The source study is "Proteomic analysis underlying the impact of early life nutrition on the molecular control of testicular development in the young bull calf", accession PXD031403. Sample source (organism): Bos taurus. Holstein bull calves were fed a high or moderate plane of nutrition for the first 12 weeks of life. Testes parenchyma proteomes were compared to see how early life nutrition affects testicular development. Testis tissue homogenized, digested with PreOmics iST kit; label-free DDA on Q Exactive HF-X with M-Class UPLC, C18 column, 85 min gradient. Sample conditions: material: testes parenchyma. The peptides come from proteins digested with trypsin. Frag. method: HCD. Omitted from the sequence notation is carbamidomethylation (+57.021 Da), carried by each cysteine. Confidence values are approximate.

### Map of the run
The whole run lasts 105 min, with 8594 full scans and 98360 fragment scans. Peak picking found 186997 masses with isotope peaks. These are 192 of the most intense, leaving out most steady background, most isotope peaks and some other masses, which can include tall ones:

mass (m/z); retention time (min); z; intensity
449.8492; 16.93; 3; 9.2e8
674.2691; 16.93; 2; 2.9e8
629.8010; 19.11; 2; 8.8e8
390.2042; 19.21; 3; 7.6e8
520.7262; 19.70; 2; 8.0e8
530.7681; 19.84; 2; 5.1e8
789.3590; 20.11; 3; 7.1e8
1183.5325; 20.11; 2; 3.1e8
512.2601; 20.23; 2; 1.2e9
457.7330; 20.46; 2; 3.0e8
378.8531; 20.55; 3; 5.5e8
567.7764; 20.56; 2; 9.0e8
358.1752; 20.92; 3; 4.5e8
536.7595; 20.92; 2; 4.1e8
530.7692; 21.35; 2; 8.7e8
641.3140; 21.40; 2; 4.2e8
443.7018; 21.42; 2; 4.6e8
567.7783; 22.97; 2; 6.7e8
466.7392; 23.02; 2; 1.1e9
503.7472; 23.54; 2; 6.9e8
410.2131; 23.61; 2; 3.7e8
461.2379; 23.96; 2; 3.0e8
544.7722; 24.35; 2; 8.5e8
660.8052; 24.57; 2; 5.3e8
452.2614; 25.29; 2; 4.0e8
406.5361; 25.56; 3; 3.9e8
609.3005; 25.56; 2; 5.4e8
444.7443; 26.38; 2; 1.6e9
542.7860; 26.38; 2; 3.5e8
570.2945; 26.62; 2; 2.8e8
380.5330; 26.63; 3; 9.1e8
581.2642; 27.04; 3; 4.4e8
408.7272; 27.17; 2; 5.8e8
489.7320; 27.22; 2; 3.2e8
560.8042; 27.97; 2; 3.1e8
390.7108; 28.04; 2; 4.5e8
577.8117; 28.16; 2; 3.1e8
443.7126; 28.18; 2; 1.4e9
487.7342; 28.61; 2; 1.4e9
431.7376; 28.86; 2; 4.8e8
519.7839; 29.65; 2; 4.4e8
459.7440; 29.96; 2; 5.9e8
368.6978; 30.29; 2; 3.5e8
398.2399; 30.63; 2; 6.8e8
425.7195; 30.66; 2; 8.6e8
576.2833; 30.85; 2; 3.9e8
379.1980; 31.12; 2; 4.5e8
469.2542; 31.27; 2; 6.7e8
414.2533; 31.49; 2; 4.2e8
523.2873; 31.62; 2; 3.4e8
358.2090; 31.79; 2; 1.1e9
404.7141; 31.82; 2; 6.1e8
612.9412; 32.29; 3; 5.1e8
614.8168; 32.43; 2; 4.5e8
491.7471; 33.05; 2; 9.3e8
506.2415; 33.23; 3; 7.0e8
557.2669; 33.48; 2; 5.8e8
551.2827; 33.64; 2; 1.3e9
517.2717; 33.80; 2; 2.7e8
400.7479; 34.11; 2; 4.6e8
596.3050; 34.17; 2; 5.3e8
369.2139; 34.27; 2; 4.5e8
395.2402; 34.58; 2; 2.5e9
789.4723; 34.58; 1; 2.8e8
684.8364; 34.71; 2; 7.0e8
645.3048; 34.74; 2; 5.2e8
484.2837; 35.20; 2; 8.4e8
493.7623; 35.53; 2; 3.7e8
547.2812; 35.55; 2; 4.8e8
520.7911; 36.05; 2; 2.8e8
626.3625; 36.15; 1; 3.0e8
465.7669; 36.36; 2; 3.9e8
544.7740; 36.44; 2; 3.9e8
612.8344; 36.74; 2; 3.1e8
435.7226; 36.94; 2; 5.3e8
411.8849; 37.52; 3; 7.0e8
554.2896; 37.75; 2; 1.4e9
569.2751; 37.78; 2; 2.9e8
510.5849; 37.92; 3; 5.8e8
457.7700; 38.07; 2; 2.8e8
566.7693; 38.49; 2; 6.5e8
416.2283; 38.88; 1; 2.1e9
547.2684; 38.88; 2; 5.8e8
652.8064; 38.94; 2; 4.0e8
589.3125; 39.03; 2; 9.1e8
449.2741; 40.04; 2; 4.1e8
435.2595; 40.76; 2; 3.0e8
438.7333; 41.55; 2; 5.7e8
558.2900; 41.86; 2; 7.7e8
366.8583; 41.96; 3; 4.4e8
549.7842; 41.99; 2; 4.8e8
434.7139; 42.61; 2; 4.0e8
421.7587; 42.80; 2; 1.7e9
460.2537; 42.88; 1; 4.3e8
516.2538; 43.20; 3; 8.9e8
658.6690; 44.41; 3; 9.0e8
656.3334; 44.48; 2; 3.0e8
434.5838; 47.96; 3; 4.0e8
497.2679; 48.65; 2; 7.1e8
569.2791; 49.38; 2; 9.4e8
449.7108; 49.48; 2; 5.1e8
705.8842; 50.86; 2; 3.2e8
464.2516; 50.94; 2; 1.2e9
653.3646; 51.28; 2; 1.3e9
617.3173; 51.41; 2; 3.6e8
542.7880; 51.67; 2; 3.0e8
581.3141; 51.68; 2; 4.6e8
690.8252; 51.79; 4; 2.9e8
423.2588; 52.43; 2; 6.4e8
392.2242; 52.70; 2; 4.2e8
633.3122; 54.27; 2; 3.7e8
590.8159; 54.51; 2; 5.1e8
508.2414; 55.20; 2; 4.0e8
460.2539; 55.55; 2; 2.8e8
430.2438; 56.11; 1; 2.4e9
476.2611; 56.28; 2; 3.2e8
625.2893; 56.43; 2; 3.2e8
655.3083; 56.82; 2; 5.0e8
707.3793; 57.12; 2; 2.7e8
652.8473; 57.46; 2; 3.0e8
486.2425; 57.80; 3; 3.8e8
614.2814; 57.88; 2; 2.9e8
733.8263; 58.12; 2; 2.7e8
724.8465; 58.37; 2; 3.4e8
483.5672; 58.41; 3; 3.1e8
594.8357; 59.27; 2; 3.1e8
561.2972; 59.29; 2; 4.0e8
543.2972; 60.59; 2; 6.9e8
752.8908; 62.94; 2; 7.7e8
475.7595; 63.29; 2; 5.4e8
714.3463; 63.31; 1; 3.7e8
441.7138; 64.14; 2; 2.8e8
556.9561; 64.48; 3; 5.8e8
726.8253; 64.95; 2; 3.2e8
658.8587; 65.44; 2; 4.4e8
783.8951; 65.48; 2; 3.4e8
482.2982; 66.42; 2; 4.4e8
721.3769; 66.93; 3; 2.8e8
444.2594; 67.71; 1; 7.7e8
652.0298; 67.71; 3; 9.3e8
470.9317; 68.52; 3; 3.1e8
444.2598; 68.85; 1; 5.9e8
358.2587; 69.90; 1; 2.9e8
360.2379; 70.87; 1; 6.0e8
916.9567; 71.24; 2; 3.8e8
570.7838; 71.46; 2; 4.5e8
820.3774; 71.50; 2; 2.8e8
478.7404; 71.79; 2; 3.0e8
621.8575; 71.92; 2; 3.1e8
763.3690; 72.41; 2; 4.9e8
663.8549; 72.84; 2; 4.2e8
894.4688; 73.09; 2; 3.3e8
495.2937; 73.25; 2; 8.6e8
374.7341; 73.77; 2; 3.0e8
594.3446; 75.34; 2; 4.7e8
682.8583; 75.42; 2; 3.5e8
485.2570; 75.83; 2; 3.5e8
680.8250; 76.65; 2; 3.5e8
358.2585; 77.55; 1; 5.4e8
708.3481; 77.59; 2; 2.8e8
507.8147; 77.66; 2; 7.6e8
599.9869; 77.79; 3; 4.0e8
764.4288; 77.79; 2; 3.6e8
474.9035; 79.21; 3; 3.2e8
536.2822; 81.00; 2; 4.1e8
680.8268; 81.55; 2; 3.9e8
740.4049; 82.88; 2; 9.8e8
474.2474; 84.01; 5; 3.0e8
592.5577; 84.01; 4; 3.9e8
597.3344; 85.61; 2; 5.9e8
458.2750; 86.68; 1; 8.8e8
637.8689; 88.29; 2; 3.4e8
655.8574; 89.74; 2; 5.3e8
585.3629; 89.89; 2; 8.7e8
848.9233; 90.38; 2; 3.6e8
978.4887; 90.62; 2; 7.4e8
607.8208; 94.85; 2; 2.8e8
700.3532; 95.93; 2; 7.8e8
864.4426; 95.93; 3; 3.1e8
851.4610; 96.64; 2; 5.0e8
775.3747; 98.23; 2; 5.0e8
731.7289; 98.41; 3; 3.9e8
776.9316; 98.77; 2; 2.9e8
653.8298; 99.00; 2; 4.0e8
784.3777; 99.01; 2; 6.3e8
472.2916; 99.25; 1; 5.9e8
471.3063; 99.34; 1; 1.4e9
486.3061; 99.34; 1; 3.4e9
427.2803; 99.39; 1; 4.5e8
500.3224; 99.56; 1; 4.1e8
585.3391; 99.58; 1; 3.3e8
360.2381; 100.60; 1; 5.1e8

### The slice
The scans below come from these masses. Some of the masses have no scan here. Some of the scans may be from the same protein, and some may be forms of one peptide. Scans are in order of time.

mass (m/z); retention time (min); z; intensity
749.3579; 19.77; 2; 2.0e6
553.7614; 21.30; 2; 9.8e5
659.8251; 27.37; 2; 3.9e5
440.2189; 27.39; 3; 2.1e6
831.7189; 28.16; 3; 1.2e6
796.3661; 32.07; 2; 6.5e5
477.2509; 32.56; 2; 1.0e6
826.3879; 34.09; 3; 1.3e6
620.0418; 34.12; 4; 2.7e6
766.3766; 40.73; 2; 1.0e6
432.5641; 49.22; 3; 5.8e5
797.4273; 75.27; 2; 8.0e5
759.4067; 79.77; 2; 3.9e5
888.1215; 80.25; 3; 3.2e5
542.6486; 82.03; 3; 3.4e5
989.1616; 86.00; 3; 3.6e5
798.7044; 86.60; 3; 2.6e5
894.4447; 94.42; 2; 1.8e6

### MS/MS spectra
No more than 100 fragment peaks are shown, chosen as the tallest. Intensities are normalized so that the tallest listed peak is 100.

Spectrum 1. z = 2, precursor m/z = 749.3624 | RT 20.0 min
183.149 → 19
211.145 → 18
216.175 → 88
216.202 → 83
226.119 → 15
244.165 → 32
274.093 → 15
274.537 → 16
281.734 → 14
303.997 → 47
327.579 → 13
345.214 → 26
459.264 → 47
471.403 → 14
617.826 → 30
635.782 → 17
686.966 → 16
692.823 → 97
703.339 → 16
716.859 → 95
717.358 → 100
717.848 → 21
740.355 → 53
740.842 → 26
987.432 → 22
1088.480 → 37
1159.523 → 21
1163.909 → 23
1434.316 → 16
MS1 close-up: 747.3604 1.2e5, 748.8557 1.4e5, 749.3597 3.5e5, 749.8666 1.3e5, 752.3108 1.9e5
Ions assigned:
* 244.165 = y2
* 345.214 = y3
* 987.432 = y9
* 1088.480 = y10
* 1159.523 = y11
* 692.823 = y13 2+
* 211.145 = b2
* 635.782 = y12-NH3 2+
* 183.149 = a2
* 740.355 = precursor-H2O 2+
* 740.842 = precursor-NH3 2+
Assignment: LPQATSSHSEDTPK
Confidence: very high, 99%

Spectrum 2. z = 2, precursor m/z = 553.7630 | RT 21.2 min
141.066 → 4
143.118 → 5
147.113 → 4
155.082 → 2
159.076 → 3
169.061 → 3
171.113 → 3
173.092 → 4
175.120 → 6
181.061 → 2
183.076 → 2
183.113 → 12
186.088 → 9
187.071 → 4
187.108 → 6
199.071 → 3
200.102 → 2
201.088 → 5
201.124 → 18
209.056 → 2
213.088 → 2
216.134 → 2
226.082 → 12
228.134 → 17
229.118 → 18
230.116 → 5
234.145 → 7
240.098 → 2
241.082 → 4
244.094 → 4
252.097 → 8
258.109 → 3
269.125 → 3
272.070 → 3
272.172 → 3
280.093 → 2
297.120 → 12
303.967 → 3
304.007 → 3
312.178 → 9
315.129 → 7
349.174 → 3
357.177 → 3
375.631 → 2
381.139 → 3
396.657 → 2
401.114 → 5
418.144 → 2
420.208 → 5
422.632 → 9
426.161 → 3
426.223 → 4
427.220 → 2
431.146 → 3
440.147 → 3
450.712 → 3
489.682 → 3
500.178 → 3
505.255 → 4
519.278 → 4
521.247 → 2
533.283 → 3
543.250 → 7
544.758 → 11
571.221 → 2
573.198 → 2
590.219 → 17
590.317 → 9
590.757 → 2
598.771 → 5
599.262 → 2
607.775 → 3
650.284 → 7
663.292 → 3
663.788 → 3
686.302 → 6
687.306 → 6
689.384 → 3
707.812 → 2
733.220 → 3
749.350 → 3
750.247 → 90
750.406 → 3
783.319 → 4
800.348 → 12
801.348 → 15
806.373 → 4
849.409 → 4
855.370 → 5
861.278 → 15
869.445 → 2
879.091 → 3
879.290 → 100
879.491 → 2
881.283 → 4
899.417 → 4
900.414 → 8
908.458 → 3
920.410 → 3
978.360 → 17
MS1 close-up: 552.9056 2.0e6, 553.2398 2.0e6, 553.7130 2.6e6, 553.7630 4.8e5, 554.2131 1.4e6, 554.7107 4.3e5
Ions assigned:
* 147.113 = y1
* 234.145 = y2
* 349.174 = y3
* 420.208 = y4
* 519.278 = y5
* 590.317 = y6
* 689.384 = y7
* 849.409 = y8
* 258.109 = b2
* 418.144 = b3
* 687.306 = b6
* 216.134 = y2-H2O
* 240.098 = b2-H2O
* 241.082 = b2-NH3
* 401.114 = b3-NH3
* 500.178 = b4-NH3
* 571.221 = b5-NH3
* 855.370 = b8-H2O
* 230.116 = a2
* 544.758 = precursor-H2O 2+
Assignment: QECVAVADSK
Confidence: high, 90%
Likely interfering peptide: ENAEEGQVNMENHR/3 at m/z 552.91, with y1 175.120, b2 244.094, y2 312.178, b3 315.129, y3 426.223, y5 686.302, y6 800.348, y7 899.417

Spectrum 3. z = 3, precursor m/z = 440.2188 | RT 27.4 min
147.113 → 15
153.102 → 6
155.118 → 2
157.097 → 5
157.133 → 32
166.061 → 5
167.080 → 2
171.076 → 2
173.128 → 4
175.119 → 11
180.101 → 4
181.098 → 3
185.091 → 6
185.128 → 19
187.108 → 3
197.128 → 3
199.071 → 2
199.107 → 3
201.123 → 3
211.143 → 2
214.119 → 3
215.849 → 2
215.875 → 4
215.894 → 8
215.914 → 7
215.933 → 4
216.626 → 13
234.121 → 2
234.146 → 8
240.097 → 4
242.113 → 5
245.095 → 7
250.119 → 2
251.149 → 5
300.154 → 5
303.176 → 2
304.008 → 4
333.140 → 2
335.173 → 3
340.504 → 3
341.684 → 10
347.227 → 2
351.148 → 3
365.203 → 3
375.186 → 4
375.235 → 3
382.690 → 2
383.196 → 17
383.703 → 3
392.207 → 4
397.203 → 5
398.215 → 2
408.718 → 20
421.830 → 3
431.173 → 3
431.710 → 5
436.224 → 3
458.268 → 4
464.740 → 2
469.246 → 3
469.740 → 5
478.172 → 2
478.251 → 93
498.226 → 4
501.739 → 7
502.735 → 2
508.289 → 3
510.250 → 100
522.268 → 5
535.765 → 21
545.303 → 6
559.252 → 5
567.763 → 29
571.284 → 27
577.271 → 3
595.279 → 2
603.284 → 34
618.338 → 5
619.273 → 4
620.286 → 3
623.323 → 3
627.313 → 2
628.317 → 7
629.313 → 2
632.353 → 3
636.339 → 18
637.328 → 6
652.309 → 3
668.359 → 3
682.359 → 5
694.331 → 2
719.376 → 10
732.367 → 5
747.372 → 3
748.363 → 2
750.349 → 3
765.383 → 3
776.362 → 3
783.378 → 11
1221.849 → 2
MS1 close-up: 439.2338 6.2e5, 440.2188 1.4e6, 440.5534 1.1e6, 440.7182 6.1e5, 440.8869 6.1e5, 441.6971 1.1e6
Ions assigned:
* 175.119 = y1
* 375.235 = y3
* 522.268 = y4
* 510.250 = y8 2+
* 340.504 = y8 3+
* 567.763 = y9 2+
* 603.284 = y10 2+
* 185.128 = b2
* 300.154 = b3
* 397.203 = b4
* 682.359 = b6
* 341.684 = b6 2+
* 458.268 = y4-CH4SO
* 776.362 = y6-NH3
* 478.251 = y8-CH4SO 2+
* 501.739 = y8-NH3 2+
* 535.765 = y9-CH4SO 2+
* 559.252 = y9-NH3 2+
* 571.284 = y10-CH4SO 2+
* 157.133 = a2
Assignment: LADPERDM[Oxidation]SLR
Confidence: very high, 99%

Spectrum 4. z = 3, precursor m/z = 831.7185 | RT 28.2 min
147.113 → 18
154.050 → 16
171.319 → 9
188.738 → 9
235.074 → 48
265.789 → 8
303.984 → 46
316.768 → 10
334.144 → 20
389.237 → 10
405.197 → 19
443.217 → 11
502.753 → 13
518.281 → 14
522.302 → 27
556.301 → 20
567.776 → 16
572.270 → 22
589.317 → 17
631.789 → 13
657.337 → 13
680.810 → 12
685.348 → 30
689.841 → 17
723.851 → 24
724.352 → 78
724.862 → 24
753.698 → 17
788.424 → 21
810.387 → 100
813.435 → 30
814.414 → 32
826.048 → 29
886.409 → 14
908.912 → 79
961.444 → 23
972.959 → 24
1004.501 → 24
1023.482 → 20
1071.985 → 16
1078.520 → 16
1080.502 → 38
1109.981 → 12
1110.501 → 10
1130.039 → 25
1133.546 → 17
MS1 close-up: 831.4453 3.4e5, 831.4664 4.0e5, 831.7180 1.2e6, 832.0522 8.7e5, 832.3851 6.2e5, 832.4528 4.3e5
Ions assigned:
* 147.113 = y1
* 788.424 = y6
* 1004.501 = y8
* 502.753 = y8 2+
* 1133.546 = y9
* 631.789 = y10 2+
* 908.912 = y15 2+
* 972.959 = y16 2+
* 1023.482 = y17 2+
* 1080.502 = y18 2+
* 1130.039 = y19 2+
* 753.698 = y19 3+
* 235.074 = b2
* 334.144 = b3
* 680.810 = b12 2+
* 1109.981 = b19 2+
* 1071.985 = y18-NH3 2+
* 810.387 = precursor-CH4SO 3+
* 826.048 = precursor-NH3 3+
Assignment: SM[Oxidation]VNTKPEQAEEESEEVREQK
Confidence: very high, 99%

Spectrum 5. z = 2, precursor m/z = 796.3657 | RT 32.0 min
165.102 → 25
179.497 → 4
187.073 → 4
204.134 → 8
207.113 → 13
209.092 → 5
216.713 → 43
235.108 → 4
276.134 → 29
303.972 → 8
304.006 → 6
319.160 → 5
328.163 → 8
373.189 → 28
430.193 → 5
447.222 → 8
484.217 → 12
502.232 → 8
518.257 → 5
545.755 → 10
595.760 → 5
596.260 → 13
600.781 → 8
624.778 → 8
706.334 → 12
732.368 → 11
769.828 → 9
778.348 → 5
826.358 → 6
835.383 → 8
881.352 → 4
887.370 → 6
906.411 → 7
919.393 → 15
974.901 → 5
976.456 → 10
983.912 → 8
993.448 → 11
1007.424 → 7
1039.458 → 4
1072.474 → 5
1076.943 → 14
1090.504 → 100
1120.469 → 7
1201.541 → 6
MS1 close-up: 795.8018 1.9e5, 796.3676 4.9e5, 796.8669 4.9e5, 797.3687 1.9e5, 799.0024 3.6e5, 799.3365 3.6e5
Ions assigned:
* 204.134 = y2
* 319.160 = y3
* 447.222 = y4
* 518.257 = y5
* 706.334 = y7
* 835.383 = y8
* 906.411 = y9
* 993.448 = y10
* 1090.504 = y11
* 545.755 = y11 2+
* 502.232 = b4
* 430.193 = y4-NH3
* 1072.474 = y11-H2O
* 1201.541 = y12-NH3
* 600.781 = y12-H2O 2+
* 209.092 = b2-H2O
* 484.217 = b4-H2O
* 276.134 = internal-FQ
* 373.189 = internal-PFQ
Assignment: EPFQPSAESTAQDGK
Confidence: very high, 99%

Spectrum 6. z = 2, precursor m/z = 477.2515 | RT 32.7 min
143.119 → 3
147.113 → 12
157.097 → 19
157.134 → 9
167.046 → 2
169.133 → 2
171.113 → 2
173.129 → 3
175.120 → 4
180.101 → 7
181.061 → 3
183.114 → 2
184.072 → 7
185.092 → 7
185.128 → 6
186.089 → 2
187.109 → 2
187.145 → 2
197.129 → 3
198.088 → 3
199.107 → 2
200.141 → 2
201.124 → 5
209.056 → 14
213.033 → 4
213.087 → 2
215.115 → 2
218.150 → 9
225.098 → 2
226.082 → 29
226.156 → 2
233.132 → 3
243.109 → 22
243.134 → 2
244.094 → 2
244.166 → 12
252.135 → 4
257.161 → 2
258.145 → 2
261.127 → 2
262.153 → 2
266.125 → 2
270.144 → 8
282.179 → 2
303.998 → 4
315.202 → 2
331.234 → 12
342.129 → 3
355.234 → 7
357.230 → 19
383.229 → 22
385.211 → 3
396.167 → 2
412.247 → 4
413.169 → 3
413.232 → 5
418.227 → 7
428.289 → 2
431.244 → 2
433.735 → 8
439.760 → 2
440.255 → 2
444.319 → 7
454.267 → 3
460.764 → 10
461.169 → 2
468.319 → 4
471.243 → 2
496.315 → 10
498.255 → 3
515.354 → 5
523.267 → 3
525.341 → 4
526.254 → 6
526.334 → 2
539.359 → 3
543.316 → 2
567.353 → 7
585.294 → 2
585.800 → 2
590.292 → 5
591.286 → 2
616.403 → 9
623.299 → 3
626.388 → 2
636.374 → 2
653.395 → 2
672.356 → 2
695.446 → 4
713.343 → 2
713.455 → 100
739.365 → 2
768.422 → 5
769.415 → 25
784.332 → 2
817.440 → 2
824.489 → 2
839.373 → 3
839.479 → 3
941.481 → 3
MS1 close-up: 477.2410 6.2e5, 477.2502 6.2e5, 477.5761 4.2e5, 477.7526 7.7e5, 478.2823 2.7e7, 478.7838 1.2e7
Ions assigned:
* 147.113 = y1
* 244.166 = y2
* 428.289 = y4
* 543.316 = y5
* 672.356 = y6
* 769.415 = y7
* 385.211 = y7 2+
* 433.735 = y8 2+
* 185.092 = b2
* 226.156 = y2-H2O
* 157.097 = a2
Assignment: SPPEDALPK
Confidence: very high, 99%
Likely interfering peptide: LADQPLAPK/2 at m/z 476.78, with b2 185.128, y3 315.202, y5 525.341, y6 653.395, y7 768.422

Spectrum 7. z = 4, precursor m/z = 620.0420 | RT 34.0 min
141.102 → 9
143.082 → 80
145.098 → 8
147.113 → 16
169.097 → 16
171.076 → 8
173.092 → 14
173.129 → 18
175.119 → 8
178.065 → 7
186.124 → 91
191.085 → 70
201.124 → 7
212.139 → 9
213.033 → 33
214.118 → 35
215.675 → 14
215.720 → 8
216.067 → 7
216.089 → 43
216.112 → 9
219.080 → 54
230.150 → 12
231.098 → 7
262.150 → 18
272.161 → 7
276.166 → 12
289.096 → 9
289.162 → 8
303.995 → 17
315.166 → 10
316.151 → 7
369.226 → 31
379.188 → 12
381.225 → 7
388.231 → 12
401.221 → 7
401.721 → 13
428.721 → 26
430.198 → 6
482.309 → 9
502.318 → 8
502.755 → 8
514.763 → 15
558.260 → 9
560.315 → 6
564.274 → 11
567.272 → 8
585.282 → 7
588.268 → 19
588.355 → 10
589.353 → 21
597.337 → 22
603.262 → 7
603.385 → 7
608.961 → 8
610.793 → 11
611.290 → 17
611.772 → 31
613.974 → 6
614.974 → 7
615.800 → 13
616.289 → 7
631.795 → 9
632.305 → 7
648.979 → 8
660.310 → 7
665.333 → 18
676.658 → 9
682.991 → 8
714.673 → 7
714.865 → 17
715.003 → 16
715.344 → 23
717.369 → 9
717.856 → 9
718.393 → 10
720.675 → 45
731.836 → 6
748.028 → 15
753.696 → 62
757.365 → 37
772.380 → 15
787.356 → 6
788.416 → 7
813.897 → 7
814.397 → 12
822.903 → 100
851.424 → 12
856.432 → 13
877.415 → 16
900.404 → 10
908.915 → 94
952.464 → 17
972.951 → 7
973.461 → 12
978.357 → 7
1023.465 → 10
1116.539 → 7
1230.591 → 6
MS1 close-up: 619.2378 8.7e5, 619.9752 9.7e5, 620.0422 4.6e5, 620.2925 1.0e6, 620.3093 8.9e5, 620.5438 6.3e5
Relative to scan 4, this peptide measures about 15.99 Da lighter. Recurring here: that scan's y1, y6, y8 2+, y10 2+, y15 2+, y16 2+ and y19 3+. Shifted by that mass: that scan's b2 to 219.080.
Ions assigned:
* 147.113 = y1
* 560.315 = y4
* 788.416 = y6
* 502.755 = y8 2+
* 567.272 = y9 2+
* 631.795 = y10 2+
* 731.836 = y12 2+
* 908.915 = y15 2+
* 972.951 = y16 2+
* 648.979 = y16 3+
* 720.675 = y18 3+
* 753.696 = y19 3+
* 219.080 = b2
* 787.356 = y13-NH3 2+
* 900.404 = y15-NH3 2+
* 191.085 = a2
* 315.166 = internal-VNT
* 973.461 = y16 2+ 13C
Assignment: SMVNTKPEQAEEESEEVREQK
Confidence: very high, 99%

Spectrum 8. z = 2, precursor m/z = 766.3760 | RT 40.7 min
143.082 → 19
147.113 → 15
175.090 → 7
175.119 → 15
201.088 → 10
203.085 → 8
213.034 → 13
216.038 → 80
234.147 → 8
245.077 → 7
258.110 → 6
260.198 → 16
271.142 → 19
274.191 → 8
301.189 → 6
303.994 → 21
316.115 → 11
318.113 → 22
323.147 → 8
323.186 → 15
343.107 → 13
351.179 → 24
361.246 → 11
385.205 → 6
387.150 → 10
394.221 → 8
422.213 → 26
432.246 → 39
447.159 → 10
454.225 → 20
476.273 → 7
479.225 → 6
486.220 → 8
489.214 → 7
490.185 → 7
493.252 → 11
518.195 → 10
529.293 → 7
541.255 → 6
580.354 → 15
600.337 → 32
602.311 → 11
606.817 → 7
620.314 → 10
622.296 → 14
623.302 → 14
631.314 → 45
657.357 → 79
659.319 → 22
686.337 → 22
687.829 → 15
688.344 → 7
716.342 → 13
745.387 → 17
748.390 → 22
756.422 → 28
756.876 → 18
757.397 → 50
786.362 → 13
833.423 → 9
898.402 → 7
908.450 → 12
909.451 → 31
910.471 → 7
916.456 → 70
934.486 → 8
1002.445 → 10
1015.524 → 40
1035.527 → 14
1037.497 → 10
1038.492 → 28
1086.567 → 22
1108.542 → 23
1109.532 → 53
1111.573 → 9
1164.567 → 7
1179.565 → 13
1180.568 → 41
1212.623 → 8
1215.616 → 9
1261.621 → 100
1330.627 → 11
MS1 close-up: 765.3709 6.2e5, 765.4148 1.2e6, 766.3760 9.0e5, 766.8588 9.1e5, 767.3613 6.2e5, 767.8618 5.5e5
Ions assigned:
* 147.113 = y1
* 260.198 = y2
* 476.273 = y4
* 833.423 = y7
* 934.486 = y8
* 1035.527 = y9
* 1164.567 = y10
* 1261.621 = y11
* 631.314 = y11 2+
* 143.082 = b2
* 271.142 = b3
* 916.456 = y8-H2O
* 686.337 = y12-H2O 2+
* 479.225 = b5-H2O
Assignment: AAQPETTEEVTDLK
Confidence: very high, 99%
Likely interfering peptide: MADEAVCVGPAPTSK/2 at m/z 766.86, with b2 203.085, y2 234.147, b3 318.113, y4 432.246, b4 447.159, b5 518.195, y6 600.337, y7 657.357, y10 1015.524, y11 1086.567, y12 1215.616

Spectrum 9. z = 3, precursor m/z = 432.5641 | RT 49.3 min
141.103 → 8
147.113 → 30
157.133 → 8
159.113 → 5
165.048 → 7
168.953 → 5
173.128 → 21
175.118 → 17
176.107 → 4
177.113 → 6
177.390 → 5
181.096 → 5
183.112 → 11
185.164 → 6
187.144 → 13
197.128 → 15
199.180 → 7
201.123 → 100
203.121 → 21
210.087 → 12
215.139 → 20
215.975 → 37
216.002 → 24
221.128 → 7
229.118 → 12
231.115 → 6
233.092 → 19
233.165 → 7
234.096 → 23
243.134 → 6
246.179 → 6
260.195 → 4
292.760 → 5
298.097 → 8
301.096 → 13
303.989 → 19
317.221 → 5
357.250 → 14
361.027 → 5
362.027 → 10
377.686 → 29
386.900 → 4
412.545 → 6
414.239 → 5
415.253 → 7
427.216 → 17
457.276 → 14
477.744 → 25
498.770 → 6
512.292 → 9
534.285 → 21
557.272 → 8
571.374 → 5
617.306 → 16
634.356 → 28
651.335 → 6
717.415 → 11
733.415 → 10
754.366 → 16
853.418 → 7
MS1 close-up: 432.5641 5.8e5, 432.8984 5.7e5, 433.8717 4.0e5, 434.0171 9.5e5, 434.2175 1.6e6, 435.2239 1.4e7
Ions assigned:
* 147.113 = y1
* 246.179 = y2
* 457.276 = y4
* 617.306 = y5
* 754.366 = y6
* 377.686 = y6 2+
* 427.216 = y7 2+
* 477.744 = y8 2+
* 534.285 = y9 2+
* 229.118 = b2
* 201.123 = a2
Assignment: DLITVHCPNVK
Confidence: very high, 99%

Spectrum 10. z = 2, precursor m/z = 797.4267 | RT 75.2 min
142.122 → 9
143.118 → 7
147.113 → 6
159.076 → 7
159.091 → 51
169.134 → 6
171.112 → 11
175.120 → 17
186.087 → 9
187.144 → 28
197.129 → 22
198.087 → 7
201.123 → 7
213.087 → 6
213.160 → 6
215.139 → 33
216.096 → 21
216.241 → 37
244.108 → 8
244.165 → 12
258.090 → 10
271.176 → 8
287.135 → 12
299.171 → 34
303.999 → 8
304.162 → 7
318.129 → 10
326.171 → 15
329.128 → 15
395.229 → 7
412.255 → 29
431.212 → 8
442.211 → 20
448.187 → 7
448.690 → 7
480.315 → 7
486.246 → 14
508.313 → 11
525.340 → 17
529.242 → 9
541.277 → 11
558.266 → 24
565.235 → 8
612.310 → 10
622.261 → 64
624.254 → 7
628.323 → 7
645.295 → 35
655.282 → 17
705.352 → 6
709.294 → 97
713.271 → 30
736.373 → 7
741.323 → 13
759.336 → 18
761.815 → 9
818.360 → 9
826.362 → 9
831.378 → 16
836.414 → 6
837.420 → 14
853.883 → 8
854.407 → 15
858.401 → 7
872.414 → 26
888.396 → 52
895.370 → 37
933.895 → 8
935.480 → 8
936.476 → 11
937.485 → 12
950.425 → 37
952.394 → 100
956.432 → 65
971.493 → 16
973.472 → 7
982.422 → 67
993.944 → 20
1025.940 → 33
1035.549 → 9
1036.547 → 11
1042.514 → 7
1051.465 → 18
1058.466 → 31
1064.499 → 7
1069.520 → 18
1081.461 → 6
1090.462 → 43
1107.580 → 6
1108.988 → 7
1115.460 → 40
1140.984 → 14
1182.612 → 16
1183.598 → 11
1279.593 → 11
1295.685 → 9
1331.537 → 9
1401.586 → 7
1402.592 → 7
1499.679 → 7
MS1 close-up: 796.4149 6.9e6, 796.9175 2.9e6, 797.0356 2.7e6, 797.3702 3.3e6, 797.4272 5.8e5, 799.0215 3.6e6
Ions assigned:
* 147.113 = y1
* 244.165 = y2
* 956.432 = y8
* 1069.520 = y9
* 1295.685 = y11
* 186.087 = b2
* 299.171 = b3
* 412.255 = b4
* 525.340 = b5
* 395.229 = b4-NH3
* 508.313 = b5-NH3
* 271.176 = a3
Assignment: NALLLLPEDQQDPK
Confidence: high, 90%

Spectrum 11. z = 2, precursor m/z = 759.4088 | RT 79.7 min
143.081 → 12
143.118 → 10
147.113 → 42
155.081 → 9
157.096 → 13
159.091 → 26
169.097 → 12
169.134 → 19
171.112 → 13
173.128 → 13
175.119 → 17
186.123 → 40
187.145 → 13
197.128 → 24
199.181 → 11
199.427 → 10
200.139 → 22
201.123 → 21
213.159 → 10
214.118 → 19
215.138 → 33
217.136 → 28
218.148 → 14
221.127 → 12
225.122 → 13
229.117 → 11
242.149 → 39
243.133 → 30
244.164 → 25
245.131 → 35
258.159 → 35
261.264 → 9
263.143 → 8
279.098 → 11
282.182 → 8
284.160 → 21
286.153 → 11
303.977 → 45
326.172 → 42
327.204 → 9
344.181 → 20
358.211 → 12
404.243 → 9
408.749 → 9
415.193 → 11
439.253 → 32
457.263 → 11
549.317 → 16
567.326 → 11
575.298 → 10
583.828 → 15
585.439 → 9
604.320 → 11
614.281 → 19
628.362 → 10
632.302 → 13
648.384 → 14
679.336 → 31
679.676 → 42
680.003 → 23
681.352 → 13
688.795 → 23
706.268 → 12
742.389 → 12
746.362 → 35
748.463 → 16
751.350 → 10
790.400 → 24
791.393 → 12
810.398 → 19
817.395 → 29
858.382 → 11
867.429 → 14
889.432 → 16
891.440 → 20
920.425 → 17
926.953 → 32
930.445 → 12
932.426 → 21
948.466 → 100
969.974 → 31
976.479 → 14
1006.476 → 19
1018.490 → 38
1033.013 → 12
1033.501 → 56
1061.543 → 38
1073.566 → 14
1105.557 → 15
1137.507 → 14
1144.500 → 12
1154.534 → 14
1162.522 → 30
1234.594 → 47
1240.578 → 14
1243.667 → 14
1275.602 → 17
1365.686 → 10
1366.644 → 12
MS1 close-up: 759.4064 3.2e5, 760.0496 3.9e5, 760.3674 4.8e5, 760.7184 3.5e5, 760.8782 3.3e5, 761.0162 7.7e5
Ions assigned:
* 147.113 = y1
* 218.148 = y2
* 604.320 = y6
* 790.400 = y8
* 891.440 = y9
* 948.466 = y10
* 1061.543 = y11
* 243.133 = b2
* 344.181 = b3
* 457.263 = b4
* 200.139 = y2-H2O
* 201.123 = y2-NH3
* 358.211 = y4-H2O
* 930.445 = y10-H2O
* 225.122 = b2-H2O
* 326.172 = b3-H2O
* 439.253 = b4-H2O
* 215.138 = a2
Assignment: ELTLLGTADDISAAK
Confidence: very high, 99%

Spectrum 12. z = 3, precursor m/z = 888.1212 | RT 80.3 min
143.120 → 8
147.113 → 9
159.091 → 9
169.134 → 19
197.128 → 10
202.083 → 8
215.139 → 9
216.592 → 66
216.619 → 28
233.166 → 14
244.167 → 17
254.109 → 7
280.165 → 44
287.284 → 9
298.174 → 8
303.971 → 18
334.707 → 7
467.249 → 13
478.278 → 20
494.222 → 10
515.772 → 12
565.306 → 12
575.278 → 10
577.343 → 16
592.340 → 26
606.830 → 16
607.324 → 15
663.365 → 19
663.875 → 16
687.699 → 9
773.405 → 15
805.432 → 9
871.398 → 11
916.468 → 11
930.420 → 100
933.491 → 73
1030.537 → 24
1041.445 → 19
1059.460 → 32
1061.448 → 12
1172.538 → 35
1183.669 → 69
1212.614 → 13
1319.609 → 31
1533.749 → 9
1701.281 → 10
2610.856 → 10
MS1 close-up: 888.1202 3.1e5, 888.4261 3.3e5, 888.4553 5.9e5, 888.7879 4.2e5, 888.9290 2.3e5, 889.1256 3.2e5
Ions assigned:
* 147.113 = y1
* 930.420 = y8
* 1059.460 = y9
* 1172.538 = y10
* 1319.609 = y11
* 1533.749 = y13
* 478.278 = b4
* 577.343 = b5
* 805.432 = b7
* 933.491 = b8
* 467.249 = b8 2+
* 1030.537 = b9
* 515.772 = b9 2+
* 565.306 = b10 2+
* 1041.445 = y9-H2O
* 916.468 = b8-NH3
* 606.830 = b11-H2O 2+
* 607.324 = b11-NH3 2+
* 663.365 = b12-H2O 2+
* 663.875 = b12-NH3 2+
* 169.134 = internal-PV-CO
* 197.128 = internal-PV
* 215.139 = internal-TI
* 280.165 = internal-PVT-H2O
* 298.174 = internal-PVT
Assignment: HQIVVNNQPVTIFLEPNENAEEK
Confidence: very high, 99%

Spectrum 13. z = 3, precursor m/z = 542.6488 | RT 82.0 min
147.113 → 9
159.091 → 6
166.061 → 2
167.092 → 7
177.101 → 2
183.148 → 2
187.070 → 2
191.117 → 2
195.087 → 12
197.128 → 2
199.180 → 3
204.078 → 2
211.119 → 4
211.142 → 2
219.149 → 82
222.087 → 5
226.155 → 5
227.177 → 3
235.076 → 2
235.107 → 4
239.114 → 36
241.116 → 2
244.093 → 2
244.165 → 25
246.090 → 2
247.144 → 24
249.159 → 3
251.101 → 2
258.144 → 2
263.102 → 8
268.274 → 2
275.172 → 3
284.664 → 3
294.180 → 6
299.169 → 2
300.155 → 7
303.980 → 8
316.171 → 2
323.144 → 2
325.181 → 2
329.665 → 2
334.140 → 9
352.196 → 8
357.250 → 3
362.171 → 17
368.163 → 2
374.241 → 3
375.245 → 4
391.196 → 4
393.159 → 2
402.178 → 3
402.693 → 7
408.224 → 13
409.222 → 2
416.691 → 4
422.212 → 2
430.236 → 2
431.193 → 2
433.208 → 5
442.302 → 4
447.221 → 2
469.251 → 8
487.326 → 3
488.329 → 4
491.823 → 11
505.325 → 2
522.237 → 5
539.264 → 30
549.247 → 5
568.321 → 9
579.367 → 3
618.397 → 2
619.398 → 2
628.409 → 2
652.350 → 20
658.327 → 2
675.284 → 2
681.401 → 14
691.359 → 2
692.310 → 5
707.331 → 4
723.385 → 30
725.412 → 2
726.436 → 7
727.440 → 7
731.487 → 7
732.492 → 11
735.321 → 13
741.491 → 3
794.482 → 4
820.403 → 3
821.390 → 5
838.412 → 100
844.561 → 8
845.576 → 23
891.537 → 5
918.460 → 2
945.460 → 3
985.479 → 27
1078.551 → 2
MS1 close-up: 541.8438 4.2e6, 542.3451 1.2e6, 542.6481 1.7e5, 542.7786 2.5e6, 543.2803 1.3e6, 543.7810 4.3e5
Ions assigned:
* 147.113 = y1
* 442.302 = y4
* 628.409 = y6
* 741.491 = y7
* 235.076 = b2
* 334.140 = b3
* 431.193 = b4
* 658.327 = b6
Assignment: SM[Oxidation]VPVQVQLSVPVVK
Confidence: high, 90%
Likely interfering peptide: VFDAIMNFK/2 at m/z 542.78, with b2 247.144, y2 294.180, b3 362.171, y3 408.224, b4 433.208, y4 539.264, y5 652.350, y6 723.385, y7 838.412, y8 985.479

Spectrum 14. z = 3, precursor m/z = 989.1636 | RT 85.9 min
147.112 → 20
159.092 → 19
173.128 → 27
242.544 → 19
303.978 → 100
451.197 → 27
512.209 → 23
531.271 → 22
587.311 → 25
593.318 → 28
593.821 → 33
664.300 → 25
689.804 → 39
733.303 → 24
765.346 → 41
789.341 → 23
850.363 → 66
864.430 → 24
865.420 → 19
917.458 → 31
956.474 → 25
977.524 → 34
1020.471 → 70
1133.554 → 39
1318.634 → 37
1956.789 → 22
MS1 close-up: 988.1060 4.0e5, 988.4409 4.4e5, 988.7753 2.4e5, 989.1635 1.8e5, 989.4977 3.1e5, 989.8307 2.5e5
Ions assigned:
* 451.197 = y3
* 664.300 = y5
* 850.363 = y7
* 1020.471 = y9
* 1133.554 = y10
* 1318.634 = y12
* 512.209 = b5
* 765.346 = b8
* 864.430 = b9
* 977.524 = b10
* 956.474 = y9-CH4SO
* 587.311 = b12-H2O 2+
Assignment: SHGTEPGVVLTLGQGDVGQLGLGENVM[Oxidation]ER
Confidence: high, 90%

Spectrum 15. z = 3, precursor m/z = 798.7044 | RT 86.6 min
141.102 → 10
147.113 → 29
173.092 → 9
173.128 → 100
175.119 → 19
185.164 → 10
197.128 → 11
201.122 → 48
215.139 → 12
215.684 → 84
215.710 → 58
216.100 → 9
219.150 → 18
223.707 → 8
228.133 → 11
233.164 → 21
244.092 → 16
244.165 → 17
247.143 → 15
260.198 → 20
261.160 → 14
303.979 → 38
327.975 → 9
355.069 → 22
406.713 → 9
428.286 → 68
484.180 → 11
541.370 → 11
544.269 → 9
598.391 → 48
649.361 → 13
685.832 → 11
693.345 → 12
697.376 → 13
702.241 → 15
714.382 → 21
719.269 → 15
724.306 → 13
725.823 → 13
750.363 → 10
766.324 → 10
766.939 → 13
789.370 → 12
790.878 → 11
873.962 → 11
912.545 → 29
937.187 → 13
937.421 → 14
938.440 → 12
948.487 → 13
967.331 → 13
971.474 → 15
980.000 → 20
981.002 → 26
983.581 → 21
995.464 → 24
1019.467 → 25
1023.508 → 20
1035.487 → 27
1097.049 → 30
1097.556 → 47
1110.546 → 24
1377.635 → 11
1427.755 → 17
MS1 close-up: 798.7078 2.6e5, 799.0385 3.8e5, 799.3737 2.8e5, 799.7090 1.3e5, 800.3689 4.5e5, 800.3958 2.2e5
Ions assigned:
* 147.113 = y1
* 260.198 = y2
* 428.286 = y4
* 541.370 = y5
* 598.391 = y6
* 912.545 = y9
* 983.581 = y10
* 1427.755 = y14
* 714.382 = y14 2+
* 244.092 = b2
* 719.269 = b6
* 702.241 = b6-NH3
* 216.100 = a2
Assignment: QDM[Oxidation]EQAM[Oxidation]TPSEMANSLGLPALK
Confidence: high, 90%

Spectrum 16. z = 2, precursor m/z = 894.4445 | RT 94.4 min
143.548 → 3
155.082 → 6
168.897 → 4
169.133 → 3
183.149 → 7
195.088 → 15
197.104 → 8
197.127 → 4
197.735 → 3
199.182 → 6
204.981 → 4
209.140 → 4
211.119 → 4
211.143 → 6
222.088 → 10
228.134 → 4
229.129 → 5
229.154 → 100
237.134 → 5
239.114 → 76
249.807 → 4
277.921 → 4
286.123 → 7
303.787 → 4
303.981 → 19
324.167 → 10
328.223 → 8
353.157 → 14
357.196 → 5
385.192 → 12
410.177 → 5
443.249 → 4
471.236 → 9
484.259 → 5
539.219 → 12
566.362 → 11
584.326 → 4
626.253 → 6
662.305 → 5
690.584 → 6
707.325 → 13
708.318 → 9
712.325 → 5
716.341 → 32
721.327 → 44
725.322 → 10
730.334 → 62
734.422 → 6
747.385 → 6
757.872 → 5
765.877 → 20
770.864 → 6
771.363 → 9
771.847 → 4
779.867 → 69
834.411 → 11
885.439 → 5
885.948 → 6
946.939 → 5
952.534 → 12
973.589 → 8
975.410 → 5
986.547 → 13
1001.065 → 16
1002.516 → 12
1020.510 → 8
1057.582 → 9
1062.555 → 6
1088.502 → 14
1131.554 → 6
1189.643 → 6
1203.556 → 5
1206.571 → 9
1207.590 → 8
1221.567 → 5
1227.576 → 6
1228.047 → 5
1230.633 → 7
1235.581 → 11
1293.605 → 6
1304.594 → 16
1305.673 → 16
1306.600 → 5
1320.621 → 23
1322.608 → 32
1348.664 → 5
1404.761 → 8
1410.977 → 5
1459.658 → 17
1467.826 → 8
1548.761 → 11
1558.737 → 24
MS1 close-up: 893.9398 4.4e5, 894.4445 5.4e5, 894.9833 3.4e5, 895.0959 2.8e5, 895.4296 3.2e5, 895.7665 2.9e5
Ions assigned: no assignments
Assignment: none found

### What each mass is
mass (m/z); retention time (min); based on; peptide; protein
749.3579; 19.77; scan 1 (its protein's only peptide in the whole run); LPQATSSHSEDTPK; DAXX (rests on one peptide)
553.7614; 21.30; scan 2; QECVAVADSK; DTX3L
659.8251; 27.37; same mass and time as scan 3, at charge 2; LADPERDM[Oxidation]SLR; CAPRIN1
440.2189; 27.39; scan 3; LADPERDM[Oxidation]SLR; CAPRIN1
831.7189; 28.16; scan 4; SM[Oxidation]VNTKPEQAEEESEEVREQK; CDC37
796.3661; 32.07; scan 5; EPFQPSAESTAQDGK; ERCC5
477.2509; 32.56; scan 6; SPPEDALPK; RCC1
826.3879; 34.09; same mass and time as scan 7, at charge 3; SMVNTKPEQAEEESEEVREQK; CDC37
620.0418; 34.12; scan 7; SMVNTKPEQAEEESEEVREQK; CDC37
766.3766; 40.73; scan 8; AAQPETTEEVTDLK; SHTN1
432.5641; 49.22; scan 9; DLITVHCPNVK; DTX3L
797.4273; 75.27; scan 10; NALLLLPEDQQDPK; CNOT10
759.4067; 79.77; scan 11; ELTLLGTADDISAAK; DTX3L
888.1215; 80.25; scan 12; HQIVVNNQPVTIFLEPNENAEEK; DTX3L
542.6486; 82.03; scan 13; SM[Oxidation]VPVQVQLSVPVVK; RCC1
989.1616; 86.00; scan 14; SHGTEPGVVLTLGQGDVGQLGLGENVM[Oxidation]ER; RCC1
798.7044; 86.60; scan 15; QDM[Oxidation]EQAM[Oxidation]TPSEMANSLGLPALK; ARL1
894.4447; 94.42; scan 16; not assigned; -

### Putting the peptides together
- Scans 2, 9, 11 and 12: 4 peptides of E3 ubiquitin-protein ligase (DTX3L, E1BH71). These scans cover residues 74-96, 152-162, 306-315 and 339-353 of its 739 residues.
- Scans 6, 13 and 14: 3 peptides of Regulator of chromosome condensation (RCC1, A0A3Q1LX10). These scans cover residues 11-19, 65-93 and 198-212 of its 458 residues.